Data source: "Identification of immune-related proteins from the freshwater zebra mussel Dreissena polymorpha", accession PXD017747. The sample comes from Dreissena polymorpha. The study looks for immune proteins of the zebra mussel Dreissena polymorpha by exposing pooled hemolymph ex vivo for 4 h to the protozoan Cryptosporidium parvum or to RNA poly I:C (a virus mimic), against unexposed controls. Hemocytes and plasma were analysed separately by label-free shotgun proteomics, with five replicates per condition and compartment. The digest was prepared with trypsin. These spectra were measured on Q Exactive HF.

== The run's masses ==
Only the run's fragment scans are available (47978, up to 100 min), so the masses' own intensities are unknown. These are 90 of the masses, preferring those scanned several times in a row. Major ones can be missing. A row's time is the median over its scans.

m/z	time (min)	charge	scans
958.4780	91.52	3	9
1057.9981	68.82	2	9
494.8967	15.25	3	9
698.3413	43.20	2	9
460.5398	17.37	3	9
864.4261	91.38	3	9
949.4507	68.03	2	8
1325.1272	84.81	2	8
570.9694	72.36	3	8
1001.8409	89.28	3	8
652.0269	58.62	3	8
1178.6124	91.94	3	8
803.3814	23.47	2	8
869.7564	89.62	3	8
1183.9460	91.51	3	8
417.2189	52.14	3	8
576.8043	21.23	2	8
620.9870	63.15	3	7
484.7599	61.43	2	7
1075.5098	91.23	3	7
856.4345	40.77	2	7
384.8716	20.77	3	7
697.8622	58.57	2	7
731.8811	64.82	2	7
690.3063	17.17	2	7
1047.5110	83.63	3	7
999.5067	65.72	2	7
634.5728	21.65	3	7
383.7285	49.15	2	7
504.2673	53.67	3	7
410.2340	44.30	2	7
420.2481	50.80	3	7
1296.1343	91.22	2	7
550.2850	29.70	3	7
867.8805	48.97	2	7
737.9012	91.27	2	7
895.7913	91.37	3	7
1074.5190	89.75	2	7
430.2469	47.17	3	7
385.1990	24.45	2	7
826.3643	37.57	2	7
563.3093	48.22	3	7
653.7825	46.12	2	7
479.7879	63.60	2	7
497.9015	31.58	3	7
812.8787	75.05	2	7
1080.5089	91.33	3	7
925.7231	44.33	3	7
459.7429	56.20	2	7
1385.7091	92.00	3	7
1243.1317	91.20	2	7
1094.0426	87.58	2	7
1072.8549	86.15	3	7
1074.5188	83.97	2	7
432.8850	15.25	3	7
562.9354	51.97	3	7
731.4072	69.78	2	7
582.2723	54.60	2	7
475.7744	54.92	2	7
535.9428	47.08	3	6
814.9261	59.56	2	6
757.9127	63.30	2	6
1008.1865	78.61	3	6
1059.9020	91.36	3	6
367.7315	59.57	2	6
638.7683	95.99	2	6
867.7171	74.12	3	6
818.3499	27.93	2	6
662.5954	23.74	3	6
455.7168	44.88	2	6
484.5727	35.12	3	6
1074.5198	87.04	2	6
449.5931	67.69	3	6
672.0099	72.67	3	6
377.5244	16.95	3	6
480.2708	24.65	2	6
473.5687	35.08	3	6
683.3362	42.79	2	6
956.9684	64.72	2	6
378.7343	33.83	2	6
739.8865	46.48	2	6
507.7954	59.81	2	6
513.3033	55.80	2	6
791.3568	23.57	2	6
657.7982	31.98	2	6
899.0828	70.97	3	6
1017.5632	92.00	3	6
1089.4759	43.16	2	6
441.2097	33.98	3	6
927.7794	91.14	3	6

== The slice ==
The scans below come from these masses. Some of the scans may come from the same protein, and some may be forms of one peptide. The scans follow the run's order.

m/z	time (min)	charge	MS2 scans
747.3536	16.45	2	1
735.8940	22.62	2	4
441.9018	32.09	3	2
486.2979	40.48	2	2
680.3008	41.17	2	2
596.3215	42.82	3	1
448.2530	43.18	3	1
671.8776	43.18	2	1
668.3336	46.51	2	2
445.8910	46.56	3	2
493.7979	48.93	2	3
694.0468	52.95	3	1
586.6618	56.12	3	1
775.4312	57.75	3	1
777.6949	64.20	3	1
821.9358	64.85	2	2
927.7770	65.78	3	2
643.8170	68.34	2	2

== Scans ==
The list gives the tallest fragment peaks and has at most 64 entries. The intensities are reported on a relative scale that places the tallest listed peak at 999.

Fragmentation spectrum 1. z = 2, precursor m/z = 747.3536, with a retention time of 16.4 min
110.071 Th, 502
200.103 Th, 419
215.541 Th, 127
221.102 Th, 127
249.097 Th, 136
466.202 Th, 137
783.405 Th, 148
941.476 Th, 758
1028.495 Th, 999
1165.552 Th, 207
Proposed peptides:
* AQEHSGTSGTTYVR, high
Fragment ions:
mz,ion
110.071,Imm-H
200.103,b2
466.202,b4
783.405,y7
941.476,y9
1028.495,y10
1165.552,y11

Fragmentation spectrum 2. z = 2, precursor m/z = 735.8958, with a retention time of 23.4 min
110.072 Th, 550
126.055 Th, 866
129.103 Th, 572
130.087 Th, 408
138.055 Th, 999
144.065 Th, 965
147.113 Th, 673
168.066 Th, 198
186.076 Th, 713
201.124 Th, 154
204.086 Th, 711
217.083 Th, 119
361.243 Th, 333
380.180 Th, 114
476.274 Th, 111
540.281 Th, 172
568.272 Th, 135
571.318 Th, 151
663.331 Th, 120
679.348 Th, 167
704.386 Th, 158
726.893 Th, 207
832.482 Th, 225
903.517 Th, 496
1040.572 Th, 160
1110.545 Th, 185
Proposed peptides:
* ISETHAKVEDTLK, very high
Fragment ions:
mz,ion
110.072,Imm-H
129.103,y1-H2O
130.087,y1-NH3
147.113,y1
201.124,b2
217.083,int(SE)
361.243,y3
476.274,y4
540.281,a5
568.272,b5
571.318,y10^2
679.348,y12^2
704.386,y6
726.893,precursor-H2O^2
832.482,y7
903.517,y8
1040.572,y9
1110.545,b10

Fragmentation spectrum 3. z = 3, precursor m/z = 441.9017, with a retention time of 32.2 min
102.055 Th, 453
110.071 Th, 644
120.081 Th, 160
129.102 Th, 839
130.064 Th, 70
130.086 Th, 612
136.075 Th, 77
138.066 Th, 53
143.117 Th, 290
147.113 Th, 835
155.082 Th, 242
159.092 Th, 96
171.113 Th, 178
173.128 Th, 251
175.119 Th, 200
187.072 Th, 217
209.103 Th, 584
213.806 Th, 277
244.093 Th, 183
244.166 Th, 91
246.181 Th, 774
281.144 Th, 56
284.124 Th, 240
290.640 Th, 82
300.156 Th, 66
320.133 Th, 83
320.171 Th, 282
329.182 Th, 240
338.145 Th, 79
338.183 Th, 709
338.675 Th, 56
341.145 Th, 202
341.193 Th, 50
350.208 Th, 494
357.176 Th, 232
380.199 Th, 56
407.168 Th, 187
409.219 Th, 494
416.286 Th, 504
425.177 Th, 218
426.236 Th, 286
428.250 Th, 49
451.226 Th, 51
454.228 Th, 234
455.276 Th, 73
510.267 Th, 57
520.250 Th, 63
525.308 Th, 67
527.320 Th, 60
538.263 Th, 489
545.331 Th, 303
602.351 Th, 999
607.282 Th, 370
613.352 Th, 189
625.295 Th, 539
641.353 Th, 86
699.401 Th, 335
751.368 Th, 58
Proposed peptides:
* SIHAESPGEGIVK, very high
Fragment ions:
mz,ion
102.055,Imm-E
110.071,Imm-H
129.102,y1-H2O
130.086,y1-NH3
143.117,int(GI-CO)
147.113,y1
155.082,int(PG)
171.113,int(GI)
173.128,a2
187.072,int(GE)
209.103,int(HA)
244.093,int(GEG)
246.181,y2
284.124,int(PGE)
300.156,int(EGI)
320.133,int(HAE-H2O)
320.171,b3-H2O
338.145,int(HAE)
338.183,b3
341.145,int(PGEG)
350.208,y7^2
357.176,int(GEGI)
409.219,b4
416.286,y4
425.177,int(HAES)
454.228,int(PGEGI)
510.267,a5
520.250,b5-H2O
527.320,y5-H2O
538.263,b5
545.331,y5
602.351,y6
607.282,b6-H2O
625.295,b6
699.401,y7

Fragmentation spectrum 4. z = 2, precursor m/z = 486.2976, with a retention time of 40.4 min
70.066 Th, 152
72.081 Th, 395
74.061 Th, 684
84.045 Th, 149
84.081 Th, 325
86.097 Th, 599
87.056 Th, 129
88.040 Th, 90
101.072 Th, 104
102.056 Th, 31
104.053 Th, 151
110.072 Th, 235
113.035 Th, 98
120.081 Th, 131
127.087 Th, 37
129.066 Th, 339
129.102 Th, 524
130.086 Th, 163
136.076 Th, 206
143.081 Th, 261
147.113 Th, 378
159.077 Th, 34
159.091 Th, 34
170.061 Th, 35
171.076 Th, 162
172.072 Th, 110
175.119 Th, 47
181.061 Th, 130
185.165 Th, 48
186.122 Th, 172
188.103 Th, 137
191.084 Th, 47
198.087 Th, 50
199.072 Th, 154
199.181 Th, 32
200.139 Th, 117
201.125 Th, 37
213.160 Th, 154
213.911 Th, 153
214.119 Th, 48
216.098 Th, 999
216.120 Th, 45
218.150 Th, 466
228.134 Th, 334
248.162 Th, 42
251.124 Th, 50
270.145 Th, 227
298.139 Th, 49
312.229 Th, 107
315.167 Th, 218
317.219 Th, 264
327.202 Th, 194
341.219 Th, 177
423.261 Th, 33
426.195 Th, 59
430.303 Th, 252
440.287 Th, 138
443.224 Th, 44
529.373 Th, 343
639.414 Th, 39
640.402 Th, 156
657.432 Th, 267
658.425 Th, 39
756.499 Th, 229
Proposed peptides:
* TNVQVLVAK, very high
Fragment ions:
mz,ion
72.081,Imm-V
74.061,a1
84.045,Imm-Q-NH3
84.081,Imm-K-NH3
86.097,Imm-L/I
87.056,Imm-N
101.072,Imm-Q
129.102,y1-H2O
130.086,y1-NH3
147.113,y1
185.165,int(VL-CO)
186.122,int(NV-CO)
188.103,a2
198.087,b2-H2O
199.072,b2-NH3
200.139,y2-H2O
201.125,y2-NH3
213.160,int(VL)
214.119,int(NV)
216.098,b2
218.150,y2
228.134,int(VQ)
298.139,b3-NH3
312.229,int(VLV)
315.167,b3
317.219,y3
327.202,int(VQV)
341.219,int(QVL)
426.195,b4-NH3
430.303,y4
440.287,int(VQVL)
443.224,b4
529.373,y5
640.402,y6-NH3
657.432,y6
756.499,y7

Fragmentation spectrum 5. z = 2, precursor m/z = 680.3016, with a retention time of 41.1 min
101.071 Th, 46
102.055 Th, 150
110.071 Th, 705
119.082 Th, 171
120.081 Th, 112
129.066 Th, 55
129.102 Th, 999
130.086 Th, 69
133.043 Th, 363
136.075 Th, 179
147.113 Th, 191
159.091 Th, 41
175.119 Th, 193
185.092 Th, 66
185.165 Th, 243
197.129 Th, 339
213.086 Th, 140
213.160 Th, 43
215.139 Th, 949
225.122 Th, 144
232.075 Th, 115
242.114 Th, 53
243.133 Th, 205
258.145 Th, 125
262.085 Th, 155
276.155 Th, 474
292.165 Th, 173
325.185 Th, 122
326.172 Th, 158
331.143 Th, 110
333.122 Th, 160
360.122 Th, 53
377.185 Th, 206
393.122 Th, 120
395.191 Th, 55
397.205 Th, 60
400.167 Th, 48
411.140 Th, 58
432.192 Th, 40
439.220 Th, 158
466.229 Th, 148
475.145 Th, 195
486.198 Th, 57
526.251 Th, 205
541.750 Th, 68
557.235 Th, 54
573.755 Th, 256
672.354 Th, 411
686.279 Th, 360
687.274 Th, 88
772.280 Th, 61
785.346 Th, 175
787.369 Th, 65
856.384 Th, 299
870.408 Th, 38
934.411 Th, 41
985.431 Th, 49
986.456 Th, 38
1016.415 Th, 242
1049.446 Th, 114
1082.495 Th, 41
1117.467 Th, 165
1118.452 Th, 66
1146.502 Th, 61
Proposed peptides:
* ELTC[Carbamidomethyl]AVC[Carbamidomethyl]SYKE, very high
Fragment ions:
mz,ion
102.055,a1
133.043,Imm-C(cam)
136.075,Imm-Y
215.139,a2
225.122,b2-H2O
243.133,b2
258.145,y2-H2O
276.155,y2
326.172,b3-H2O
331.143,int(C[Carbamidomethyl]AV)
333.122,int(TC[Carbamidomethyl]A)
432.192,int(TC[Carbamidomethyl]AV)
439.220,y3
486.198,b4-H2O
526.251,y4
557.235,b5-H2O
686.279,y5
785.346,y6
856.384,y7
1016.415,y8
1117.467,y9
Further peaks fit a co-eluting peptide: LVPDM[Oxidation]DPAEVEK (2+), giving y1 147.113, b2 213.160, y6 672.354, y8 934.411, y9 1049.446, y10 1146.502

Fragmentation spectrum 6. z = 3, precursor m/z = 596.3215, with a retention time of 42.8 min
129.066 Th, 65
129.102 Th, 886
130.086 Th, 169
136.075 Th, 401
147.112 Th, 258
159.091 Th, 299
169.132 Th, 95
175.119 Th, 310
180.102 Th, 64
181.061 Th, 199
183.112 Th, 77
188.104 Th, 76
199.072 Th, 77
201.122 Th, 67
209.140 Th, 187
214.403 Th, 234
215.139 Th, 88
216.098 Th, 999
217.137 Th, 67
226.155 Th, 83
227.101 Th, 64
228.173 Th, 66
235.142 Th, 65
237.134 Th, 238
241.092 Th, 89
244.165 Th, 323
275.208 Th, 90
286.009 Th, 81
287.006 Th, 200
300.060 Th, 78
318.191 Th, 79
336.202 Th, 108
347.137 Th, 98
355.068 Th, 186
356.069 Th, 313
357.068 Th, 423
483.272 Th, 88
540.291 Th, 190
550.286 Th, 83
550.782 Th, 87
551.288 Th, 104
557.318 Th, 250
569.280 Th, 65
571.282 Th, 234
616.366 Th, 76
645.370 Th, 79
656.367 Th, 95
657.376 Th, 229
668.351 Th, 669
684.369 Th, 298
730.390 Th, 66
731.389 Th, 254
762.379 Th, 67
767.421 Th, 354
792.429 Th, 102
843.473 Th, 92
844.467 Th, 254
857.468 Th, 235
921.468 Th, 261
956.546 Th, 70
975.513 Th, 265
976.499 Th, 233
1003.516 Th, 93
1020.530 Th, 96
Proposed peptides:
* HVVFGQVVEGM[Oxidation]DVVKK, very high
Fragment ions:
mz,ion
129.102,y1-H2O
130.086,y1-NH3
147.112,y1
209.140,a2
237.134,b2
275.208,y2
318.191,b3-H2O
336.202,b3
483.272,b4
540.291,b5
668.351,b6
767.421,b7
792.429,y7
857.468,y8-CH4SO
921.468,y8
1003.516,y9-NH3
1020.530,y9

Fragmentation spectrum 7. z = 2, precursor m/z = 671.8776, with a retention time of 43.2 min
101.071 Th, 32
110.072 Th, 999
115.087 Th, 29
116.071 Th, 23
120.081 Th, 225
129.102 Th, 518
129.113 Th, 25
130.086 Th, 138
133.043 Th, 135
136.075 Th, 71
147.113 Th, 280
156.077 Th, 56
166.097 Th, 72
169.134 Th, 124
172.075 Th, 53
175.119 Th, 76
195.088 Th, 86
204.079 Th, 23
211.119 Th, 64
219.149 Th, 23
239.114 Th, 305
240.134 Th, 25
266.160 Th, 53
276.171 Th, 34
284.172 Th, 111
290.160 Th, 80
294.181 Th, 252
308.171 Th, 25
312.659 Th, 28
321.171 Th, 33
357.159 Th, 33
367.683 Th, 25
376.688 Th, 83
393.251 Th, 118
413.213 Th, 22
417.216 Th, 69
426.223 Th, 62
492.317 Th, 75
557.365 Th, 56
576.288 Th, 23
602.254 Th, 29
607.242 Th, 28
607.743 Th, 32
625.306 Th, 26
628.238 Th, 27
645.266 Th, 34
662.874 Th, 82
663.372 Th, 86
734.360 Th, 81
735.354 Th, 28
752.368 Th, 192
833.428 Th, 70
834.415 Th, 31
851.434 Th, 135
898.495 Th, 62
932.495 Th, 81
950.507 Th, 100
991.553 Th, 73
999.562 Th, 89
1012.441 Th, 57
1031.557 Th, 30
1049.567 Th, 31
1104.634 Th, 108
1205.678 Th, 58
Proposed peptides:
* HTLTGNQVVVFK, very high
Fragment ions:
mz,ion
101.071,Imm-Q
110.072,Imm-H
120.081,Imm-F
129.102,y1-H2O
130.086,y1-NH3
147.113,y1
211.119,a2
239.114,b2
276.171,y2-H2O
294.181,y2
312.659,b6^2
367.683,b7-H2O^2
376.688,b7^2
393.251,y3
417.216,b8-H2O^2
426.223,b8^2
492.317,y4
662.874,precursor-H2O^2
663.372,precursor-NH3^2
734.360,b7-H2O
752.368,b7
833.428,b8-H2O
834.415,b8-NH3
851.434,b8
932.495,b9-H2O
950.507,b9
991.553,y9
1031.557,b10-H2O
1049.567,b10
1104.634,y10
1205.678,y11

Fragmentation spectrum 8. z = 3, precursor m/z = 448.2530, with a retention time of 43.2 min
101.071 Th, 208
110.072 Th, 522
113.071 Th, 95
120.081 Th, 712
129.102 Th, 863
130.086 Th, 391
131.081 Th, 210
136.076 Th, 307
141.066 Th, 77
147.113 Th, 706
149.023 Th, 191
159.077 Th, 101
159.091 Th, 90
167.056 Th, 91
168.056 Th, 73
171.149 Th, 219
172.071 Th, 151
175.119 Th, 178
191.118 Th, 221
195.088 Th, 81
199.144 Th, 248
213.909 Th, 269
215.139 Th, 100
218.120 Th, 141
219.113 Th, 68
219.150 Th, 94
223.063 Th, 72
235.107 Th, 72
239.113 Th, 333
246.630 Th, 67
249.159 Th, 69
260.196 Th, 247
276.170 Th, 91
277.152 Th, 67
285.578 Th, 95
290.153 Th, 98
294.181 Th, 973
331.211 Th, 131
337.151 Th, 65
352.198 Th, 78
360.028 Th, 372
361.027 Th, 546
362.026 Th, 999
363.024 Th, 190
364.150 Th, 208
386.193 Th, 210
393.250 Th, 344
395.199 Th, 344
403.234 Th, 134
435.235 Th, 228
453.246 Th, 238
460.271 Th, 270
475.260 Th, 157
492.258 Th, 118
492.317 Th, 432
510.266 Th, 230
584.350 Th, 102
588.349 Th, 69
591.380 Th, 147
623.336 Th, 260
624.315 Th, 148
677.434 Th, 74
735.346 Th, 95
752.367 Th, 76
Same neutral mass as scan 7, at another charge and at about the same time. Shared peaks include that scan's b2, b7, y1, y2, y3 and y4.
Proposed peptides:
* HTLTGNQVVVFK, very high
Fragment ions:
mz,ion
101.071,Imm-Q
110.072,Imm-H
120.081,Imm-F
129.102,y1-H2O
130.086,y1-NH3
131.081,int(TG-CO)
141.066,int(TG-H2O)
147.113,y1
159.077,int(TG)
171.149,int(VV-CO)
172.071,int(GN)
199.144,int(VV)
215.139,int(TL)
218.120,b4-H2O^2
239.113,b2
246.630,b5-H2O^2
276.170,y2-H2O
277.152,y2-NH3
294.181,y2
352.198,b3
393.250,y3
435.235,b4-H2O
453.246,b4
492.258,b5-H2O
492.317,y4
510.266,b5
591.380,y5
624.315,b6
735.346,b7-NH3
752.367,b7

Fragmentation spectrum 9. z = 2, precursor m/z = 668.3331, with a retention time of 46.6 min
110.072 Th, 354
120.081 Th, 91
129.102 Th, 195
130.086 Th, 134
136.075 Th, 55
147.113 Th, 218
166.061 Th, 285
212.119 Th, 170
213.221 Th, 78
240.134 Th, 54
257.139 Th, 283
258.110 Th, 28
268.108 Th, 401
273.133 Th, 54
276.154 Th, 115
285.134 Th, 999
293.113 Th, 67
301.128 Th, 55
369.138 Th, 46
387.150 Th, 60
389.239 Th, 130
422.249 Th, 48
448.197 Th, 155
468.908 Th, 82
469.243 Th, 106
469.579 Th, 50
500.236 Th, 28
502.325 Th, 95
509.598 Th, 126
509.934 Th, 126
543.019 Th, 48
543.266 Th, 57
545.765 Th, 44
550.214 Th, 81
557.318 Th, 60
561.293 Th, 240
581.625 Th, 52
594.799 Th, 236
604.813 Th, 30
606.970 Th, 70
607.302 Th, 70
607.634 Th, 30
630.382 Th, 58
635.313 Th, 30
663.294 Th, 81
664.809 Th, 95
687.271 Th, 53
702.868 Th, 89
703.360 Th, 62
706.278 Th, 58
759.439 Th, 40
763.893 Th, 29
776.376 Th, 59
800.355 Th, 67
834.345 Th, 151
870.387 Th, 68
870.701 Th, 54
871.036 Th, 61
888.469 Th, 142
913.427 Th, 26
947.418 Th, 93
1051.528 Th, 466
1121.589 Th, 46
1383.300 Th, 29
Proposed peptides:
* FHYEEQLLEK, very high
Fragment ions:
mz,ion
110.072,Imm-H
120.081,Imm-F
129.102,y1-H2O
130.086,y1-NH3
136.075,Imm-Y
147.113,y1
257.139,a2
258.110,int(EQ)
273.133,int(HY-CO)
276.154,y2
285.134,b2
293.113,int(YE)
301.128,int(HY)
369.138,int(EEQ-H2O)
387.150,int(EEQ)
389.239,y3
448.197,b3
500.236,int(EEQL)
502.325,y4
550.214,int(YEEQ)
594.799,y9^2
630.382,y5
706.278,b5
834.345,b6
888.469,y7
947.418,b7
1051.528,y8

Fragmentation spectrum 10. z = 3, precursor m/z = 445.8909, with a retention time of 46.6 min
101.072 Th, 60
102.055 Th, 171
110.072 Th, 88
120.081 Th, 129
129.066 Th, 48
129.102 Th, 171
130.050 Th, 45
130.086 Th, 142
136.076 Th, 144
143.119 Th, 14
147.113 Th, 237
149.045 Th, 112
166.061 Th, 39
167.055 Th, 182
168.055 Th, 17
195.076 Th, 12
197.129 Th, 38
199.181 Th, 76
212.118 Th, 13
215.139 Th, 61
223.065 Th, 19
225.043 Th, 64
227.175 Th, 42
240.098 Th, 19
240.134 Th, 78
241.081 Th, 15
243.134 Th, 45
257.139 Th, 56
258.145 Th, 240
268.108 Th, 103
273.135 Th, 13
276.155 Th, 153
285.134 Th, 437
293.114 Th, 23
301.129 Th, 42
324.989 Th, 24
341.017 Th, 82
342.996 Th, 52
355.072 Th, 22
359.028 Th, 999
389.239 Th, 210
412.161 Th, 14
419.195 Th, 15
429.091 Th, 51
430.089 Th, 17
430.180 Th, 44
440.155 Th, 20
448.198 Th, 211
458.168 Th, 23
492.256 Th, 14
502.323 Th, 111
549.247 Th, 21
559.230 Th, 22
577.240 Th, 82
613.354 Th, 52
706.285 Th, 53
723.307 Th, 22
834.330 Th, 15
The same neutral mass as scan 9, at another charge and at about the same time. The peaks in common include that scan's b2, b3, b5, y1, y2, y3 and y4.
Proposed peptides:
* FHYEEQLLEK, very high
Fragment ions:
mz,ion
101.072,Imm-Q
102.055,Imm-E
110.072,Imm-H
120.081,Imm-F
129.102,y1-H2O
130.086,y1-NH3
136.076,Imm-Y
147.113,y1
199.181,int(LL-CO)
215.139,int(LE-CO)
227.175,int(LL)
243.134,int(LE)
257.139,a2
258.145,y2-H2O
273.135,int(HY-CO)
276.155,y2
285.134,b2
293.114,int(YE)
301.129,int(HY)
389.239,y3
448.198,b3
502.323,y4
549.247,a4
559.230,b4-H2O
577.240,b4
613.354,y5-NH3
706.285,b5

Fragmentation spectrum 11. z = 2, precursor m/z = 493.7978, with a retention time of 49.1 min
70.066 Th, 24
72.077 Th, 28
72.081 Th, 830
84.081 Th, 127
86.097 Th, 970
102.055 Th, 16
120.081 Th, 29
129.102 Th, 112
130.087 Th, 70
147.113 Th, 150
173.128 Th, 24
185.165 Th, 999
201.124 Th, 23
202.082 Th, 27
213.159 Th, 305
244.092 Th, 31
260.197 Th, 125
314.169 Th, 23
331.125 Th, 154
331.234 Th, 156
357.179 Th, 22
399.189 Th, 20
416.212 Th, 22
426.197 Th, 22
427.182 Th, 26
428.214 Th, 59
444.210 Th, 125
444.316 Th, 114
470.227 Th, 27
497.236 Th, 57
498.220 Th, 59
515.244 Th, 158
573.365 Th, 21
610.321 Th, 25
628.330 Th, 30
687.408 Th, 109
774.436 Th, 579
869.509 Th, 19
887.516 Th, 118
Proposed peptides:
* VLSNELALK, very high
Fragment ions:
mz,ion
72.081,Imm-V
84.081,Imm-K-NH3
86.097,Imm-L/I
102.055,Imm-E
129.102,y1-H2O
130.087,y1-NH3
147.113,y1
173.128,int(LS-CO)
185.165,a2
201.124,int(LS)
202.082,int(SN)
213.159,b2
244.092,int(NE)
260.197,y2
314.169,int(ELA)
331.125,int(SNE)
331.234,y3
357.179,int(NEL)
428.214,int(NELA)
444.210,int(LSNE)
444.316,y4
573.365,y5
687.408,y6
774.436,y7
869.509,y8-H2O
887.516,y8

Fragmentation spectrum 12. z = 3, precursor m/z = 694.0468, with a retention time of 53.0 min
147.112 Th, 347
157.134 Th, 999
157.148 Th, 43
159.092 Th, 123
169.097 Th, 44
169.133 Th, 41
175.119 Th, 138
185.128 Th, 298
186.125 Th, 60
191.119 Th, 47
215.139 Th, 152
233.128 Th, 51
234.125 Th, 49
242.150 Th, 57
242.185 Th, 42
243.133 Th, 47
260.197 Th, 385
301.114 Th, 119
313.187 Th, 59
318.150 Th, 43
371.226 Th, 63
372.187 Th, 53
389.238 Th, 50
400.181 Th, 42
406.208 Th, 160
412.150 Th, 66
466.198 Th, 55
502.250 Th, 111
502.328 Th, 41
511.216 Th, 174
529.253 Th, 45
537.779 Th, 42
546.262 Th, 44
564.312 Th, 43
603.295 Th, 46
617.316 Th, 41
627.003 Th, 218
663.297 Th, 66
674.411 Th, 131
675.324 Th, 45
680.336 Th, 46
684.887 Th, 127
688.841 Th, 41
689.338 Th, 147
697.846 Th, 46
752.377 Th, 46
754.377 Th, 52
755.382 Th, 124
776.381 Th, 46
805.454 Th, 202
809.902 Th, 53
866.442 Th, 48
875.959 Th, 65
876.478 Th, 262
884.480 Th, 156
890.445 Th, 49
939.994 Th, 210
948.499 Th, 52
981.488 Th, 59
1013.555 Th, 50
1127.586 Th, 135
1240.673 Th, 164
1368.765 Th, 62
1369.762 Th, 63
Proposed peptides:
* AIQGENVKLNHAMTALEIK, very high
Fragment ions:
mz,ion
147.112,y1
157.134,a2
185.128,b2
215.139,int(LE-CO)
242.150,int(IQ)
242.185,y2-H2O
243.133,int(LE)
260.197,y2
301.114,int(GEN)
313.187,b3
371.226,y3-H2O
389.238,y3
400.181,int(GENV)
502.328,y4
674.411,y6
684.887,y12^2
754.377,b14^2
805.454,y7
875.959,y16-NH3^2
876.478,y8
884.480,y16^2
939.994,y17-NH3^2
948.499,y17^2
1013.555,y9
1127.586,y10
1240.673,y11
1368.765,y12
1369.762,y12 13C

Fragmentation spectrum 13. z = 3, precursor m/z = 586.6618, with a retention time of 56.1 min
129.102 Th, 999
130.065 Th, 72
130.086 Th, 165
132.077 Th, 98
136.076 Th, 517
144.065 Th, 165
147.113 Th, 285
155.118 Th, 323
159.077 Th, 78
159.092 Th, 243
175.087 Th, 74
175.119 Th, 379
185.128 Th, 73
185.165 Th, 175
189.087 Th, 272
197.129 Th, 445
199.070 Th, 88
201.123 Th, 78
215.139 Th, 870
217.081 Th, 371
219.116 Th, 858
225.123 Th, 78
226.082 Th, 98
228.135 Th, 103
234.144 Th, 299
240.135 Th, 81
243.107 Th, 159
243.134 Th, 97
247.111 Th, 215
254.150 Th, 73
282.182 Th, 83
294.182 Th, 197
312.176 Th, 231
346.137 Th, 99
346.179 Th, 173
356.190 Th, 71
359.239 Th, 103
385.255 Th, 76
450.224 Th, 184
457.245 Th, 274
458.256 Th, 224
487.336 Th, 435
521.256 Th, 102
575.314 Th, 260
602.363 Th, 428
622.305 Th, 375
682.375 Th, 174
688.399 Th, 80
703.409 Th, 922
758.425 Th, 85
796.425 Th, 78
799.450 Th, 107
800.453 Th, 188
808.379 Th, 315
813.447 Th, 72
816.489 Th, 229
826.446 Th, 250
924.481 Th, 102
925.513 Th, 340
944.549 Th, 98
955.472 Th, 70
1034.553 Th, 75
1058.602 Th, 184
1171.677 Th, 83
Proposed peptides:
* ELSEKLNQLTDAIRK, very high
Fragment ions:
mz,ion
129.102,y1-H2O
130.086,y1-NH3
147.113,y1
215.139,a2
225.123,b2-H2O
243.134,b2
356.190,int(LNQ)
487.336,y4
602.363,y5
682.375,b6-H2O
703.409,y6
758.425,y13^2
796.425,b7-H2O
816.489,y7
924.481,b8-H2O
944.549,y8
1058.602,y9
1171.677,y10

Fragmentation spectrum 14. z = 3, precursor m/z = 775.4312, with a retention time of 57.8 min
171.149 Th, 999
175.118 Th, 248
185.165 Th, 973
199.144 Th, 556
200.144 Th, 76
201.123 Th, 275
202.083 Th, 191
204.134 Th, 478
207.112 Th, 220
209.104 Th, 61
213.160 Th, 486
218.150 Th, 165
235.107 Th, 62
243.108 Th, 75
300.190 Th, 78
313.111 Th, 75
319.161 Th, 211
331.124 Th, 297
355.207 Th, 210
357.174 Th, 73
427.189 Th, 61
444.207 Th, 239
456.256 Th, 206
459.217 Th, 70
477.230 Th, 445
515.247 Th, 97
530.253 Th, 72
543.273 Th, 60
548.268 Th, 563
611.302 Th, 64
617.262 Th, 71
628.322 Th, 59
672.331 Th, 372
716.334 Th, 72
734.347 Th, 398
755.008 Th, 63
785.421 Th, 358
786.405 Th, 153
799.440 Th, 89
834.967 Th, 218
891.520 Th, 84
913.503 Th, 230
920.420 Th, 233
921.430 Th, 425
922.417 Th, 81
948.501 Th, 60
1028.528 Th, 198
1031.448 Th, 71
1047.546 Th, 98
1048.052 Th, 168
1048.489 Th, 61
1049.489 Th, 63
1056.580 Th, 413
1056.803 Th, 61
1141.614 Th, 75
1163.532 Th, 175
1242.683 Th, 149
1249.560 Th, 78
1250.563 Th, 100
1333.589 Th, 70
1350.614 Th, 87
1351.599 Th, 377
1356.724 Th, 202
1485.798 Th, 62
Proposed peptides:
* VLSNELALKNTLDKISETHAK, very high
Fragment ions:
mz,ion
185.165,a2
201.123,y2-NH3
213.160,b2
218.150,y2
300.190,b3
313.111,int(SNE-H2O)
331.124,int(SNE)
355.207,y3
357.174,int(NEL)
444.207,int(LSNE)
456.256,y4
543.273,b5
672.331,y6
785.421,y7
799.440,y14^2
834.967,y15^2
891.520,y16^2
913.503,y8
1028.528,y9
1047.546,y19-H2O^2
1048.052,y19-NH3^2
1056.580,y19^2
1141.614,y10
1242.683,y11
1356.724,y12

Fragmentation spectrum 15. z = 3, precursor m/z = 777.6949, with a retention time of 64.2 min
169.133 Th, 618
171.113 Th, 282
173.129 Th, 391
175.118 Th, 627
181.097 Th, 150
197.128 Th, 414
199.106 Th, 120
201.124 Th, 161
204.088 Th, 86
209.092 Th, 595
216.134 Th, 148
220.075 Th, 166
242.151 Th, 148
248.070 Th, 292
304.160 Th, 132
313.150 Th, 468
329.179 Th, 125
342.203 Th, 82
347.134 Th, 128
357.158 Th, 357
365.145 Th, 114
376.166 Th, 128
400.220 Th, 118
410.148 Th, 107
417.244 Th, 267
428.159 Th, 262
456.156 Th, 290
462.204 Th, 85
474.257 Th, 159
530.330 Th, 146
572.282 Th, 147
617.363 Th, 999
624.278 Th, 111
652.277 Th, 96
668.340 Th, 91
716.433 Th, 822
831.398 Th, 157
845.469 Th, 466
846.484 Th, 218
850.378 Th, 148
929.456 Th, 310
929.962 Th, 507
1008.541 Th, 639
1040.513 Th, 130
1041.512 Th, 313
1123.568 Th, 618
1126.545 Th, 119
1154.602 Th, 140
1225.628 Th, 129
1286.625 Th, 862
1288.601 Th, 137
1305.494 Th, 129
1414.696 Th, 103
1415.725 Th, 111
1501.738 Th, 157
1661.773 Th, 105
Proposed peptides:
* EPSC[Carbamidomethyl]PVC[Carbamidomethyl]SKYDYEVSLLER, very high
Fragment ions:
mz,ion
169.133,int(PV-CO)
173.129,int(SL-CO)
175.118,y1
197.128,int(PV)
199.106,a2
201.124,int(SL)
209.092,b2-H2O
216.134,int(SK)
220.075,int(SC[Carbamidomethyl]-CO)
248.070,int(SC[Carbamidomethyl])
304.160,y2
357.158,int(C[Carbamidomethyl]PV)
376.166,int(C[Carbamidomethyl]SK)
400.220,y3-NH3
417.244,y3
456.156,b4-H2O
530.330,y4
572.282,int(PVC[Carbamidomethyl]SK)
617.363,y5
652.277,b6-H2O
716.433,y6
831.398,y13^2
845.469,y7
929.456,y15^2
929.962,y15^2 13C
1008.541,y8
1123.568,y9
1286.625,y10
1414.696,y11
1501.738,y12
1661.773,y13

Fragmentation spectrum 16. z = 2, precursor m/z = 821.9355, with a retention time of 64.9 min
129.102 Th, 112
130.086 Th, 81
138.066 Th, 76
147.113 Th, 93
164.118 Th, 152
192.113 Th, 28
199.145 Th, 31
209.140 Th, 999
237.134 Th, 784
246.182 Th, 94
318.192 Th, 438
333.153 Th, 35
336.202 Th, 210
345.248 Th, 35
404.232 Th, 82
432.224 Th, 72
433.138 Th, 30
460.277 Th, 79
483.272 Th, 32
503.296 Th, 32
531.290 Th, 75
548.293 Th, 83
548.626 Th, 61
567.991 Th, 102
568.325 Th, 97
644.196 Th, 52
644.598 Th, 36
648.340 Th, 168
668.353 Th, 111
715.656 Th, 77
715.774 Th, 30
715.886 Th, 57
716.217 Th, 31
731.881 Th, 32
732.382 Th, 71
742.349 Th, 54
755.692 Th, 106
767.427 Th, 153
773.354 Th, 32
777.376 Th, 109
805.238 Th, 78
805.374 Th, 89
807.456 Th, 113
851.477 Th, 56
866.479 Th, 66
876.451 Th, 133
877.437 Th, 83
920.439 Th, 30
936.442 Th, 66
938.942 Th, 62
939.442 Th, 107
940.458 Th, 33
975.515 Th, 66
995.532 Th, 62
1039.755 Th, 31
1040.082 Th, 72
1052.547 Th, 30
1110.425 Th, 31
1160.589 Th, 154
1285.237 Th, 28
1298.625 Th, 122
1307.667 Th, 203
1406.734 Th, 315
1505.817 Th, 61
Relative to scan 6, this peptide measures about 144.09 Da lighter. Shared peaks include scan 6's b2, b3, b4, b6, b7 and y1. Shifted by that mass: that scan's y7 to 648.340 (y6 here), y8 to 777.376 (y7 here), y9 to 876.451 (y8 here).
Proposed peptides:
* HVVFGQVVEGMDVVK, very high
Fragment ions:
mz,ion
129.102,y1-H2O
130.086,y1-NH3
147.113,y1
199.145,int(VV)
209.140,a2
237.134,b2
246.182,y2
318.192,b3-H2O
333.153,int(FGQ)
336.202,b3
345.248,y3
432.224,int(VFGQ)
433.138,int(EGMD)
460.277,y4
483.272,b4
648.340,y6
668.353,b6
767.427,b7
777.376,y7
866.479,b8
876.451,y8
975.515,y9
995.532,b9
1052.547,b10
1160.589,y11
1298.625,b12
1307.667,y12
1406.734,y13
1505.817,y14

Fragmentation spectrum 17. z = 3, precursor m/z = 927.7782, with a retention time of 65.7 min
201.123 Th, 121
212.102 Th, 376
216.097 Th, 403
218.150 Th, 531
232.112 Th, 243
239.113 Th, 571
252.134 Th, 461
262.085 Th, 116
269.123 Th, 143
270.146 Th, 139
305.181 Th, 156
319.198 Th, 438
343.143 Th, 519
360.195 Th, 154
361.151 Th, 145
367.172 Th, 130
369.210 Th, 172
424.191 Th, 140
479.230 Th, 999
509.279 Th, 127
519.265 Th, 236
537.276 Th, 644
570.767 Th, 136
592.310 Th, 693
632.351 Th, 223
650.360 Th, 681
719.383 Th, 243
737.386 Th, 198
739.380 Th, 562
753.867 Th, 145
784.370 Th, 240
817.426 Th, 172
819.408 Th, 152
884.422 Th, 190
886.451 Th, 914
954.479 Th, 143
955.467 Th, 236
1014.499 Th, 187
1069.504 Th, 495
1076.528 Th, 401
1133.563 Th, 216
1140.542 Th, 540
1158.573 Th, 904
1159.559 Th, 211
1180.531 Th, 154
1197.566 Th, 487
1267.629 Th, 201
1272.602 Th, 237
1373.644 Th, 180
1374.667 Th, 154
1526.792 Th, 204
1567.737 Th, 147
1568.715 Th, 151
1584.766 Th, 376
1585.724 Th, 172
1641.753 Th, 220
Proposed peptides:
* HTGAGILSM[Oxidation]ANAGPNTNGSQFFLC[Carbamidomethyl]TAK, very high
Fragment ions:
mz,ion
201.123,y2-NH3
212.102,int(PN)
216.097,int(NT)
218.150,y2
239.113,b2
262.085,int(C[Carbamidomethyl]T)
269.123,int(GPN)
319.198,y3
360.195,b8-H2O^2
367.172,b4
424.191,b5
479.230,y4
509.279,a6
519.265,b6-H2O
537.276,b6
570.767,b12^2
592.310,y5
632.351,b7-H2O
650.360,b7
719.383,b8-H2O
737.386,b8
739.380,y6
784.370,y14-NH3^2
884.422,b9
886.451,y7
955.467,b10
1014.499,y8
1069.504,b11
1133.563,b13-CH4SO
1140.542,b12
1158.573,y10
1180.531,b13-NH3
1197.566,b13
1272.602,y11
1373.644,y12
1567.737,y14-NH3
1584.766,y14
1641.753,y15

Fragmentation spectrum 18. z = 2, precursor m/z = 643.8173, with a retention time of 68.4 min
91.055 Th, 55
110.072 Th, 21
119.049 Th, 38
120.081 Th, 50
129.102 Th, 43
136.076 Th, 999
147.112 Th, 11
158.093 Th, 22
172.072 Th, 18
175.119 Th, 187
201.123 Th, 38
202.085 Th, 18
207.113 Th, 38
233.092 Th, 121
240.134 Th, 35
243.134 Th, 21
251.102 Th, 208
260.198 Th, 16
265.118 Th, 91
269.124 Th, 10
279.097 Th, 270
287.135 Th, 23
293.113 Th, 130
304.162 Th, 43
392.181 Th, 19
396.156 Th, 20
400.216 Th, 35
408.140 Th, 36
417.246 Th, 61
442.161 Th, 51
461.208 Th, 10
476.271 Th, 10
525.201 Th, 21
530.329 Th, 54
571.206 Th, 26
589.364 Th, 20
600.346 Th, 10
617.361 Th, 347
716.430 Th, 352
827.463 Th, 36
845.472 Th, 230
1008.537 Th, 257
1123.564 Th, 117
Against scan 15, the neutral mass is about 1044.44 Da lighter. Recurring here: scan 15's y2, y3, y4, y5, y6, y7, y8 and y9.
Proposed peptides:
* YDYEVSLLER, very high
Fragment ions:
mz,ion
136.076,Imm-Y
158.093,y1-NH3
175.119,y1
201.123,int(SL)
243.134,int(LE)
251.102,a2
265.118,int(YE-CO)
279.097,b2
287.135,y2-NH3
293.113,int(YE)
304.162,y2
392.181,int(YEV)
400.216,y3-NH3
408.140,int(DYE)
417.246,y3
442.161,b3
530.329,y4
571.206,b4
617.361,y5
716.430,y6
827.463,y7-H2O
845.472,y7
1008.537,y8
1123.564,y9

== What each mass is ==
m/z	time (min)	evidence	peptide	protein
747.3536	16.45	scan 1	AQEHSGTSGTTYVR	a variant or close relative of Short-chain collagen C4-like (A0A9D4ENL0)
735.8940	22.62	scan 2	ISETHAKVEDTLK	C1q domain-containing protein (A0A9D4B8K0)
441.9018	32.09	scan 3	SIHAESPGEGIVK	UspA domain-containing protein (A0A9D4S5V4)
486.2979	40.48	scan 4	TNVQVLVAK	C1q domain-containing protein (A0A9D4B8K0)
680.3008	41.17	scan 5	ELTC[Carbamidomethyl]AVC[Carbamidomethyl]SYKE	Short-chain collagen C4-like (A0A9D4ENL0)
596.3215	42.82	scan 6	HVVFGQVVEGM[Oxidation]DVVKK	Peptidyl-prolyl cis-trans isomerase (A0A9D4RLG6)
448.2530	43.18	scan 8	HTLTGNQVVVFK	C1q domain-containing protein (A0A9D4B8K0)
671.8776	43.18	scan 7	HTLTGNQVVVFK	C1q domain-containing protein (A0A9D4B8K0)
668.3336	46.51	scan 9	FHYEEQLLEK	Short-chain collagen C4-like (A0A9D4ENL0)
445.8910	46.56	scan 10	FHYEEQLLEK	Short-chain collagen C4-like (A0A9D4ENL0)
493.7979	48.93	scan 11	VLSNELALK	C1q domain-containing protein (A0A9D4B8K0)
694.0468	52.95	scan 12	AIQGENVKLNHAMTALEIK	C1q domain-containing protein (A0A9D4B8K0)
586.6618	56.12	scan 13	ELSEKLNQLTDAIRK	Short-chain collagen C4-like (A0A9D4ENL0)
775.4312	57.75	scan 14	VLSNELALKNTLDKISETHAK	C1q domain-containing protein (A0A9D4B8K0)
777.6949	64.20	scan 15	EPSC[Carbamidomethyl]PVC[Carbamidomethyl]SKYDYEVSLLER	C1q domain-containing protein (A0A9D4B8K0)
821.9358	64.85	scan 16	HVVFGQVVEGMDVVK	Peptidyl-prolyl cis-trans isomerase (A0A9D4RLG6)
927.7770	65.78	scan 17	HTGAGILSM[Oxidation]ANAGPNTNGSQFFLC[Carbamidomethyl]TAK	Peptidyl-prolyl cis-trans isomerase (A0A9D4RLG6)
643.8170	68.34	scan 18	YDYEVSLLER	C1q domain-containing protein (A0A9D4B8K0)

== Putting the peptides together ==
- Scans 1, 5, 9, 10 and 13: 4 peptides of Short-chain collagen C4-like (DPMN_161509, A0A9D4ENL0) or of its close relatives.
- Scans 2, 4, 7, 8, 11, 12, 14, 15 and 18: 8 peptides of C1q domain-containing protein (DPMN_192645, A0A9D4B8K0). These scans cover residues 18-82, 110-118 and 147-158 of its 264 residues.
- Scans 6, 16 and 17: 3 peptides of Peptidyl-prolyl cis-trans isomerase (DPMN_034982, A0A9D4RLG6). These scans cover residues 92-118 and 126-141 of its 164 residues.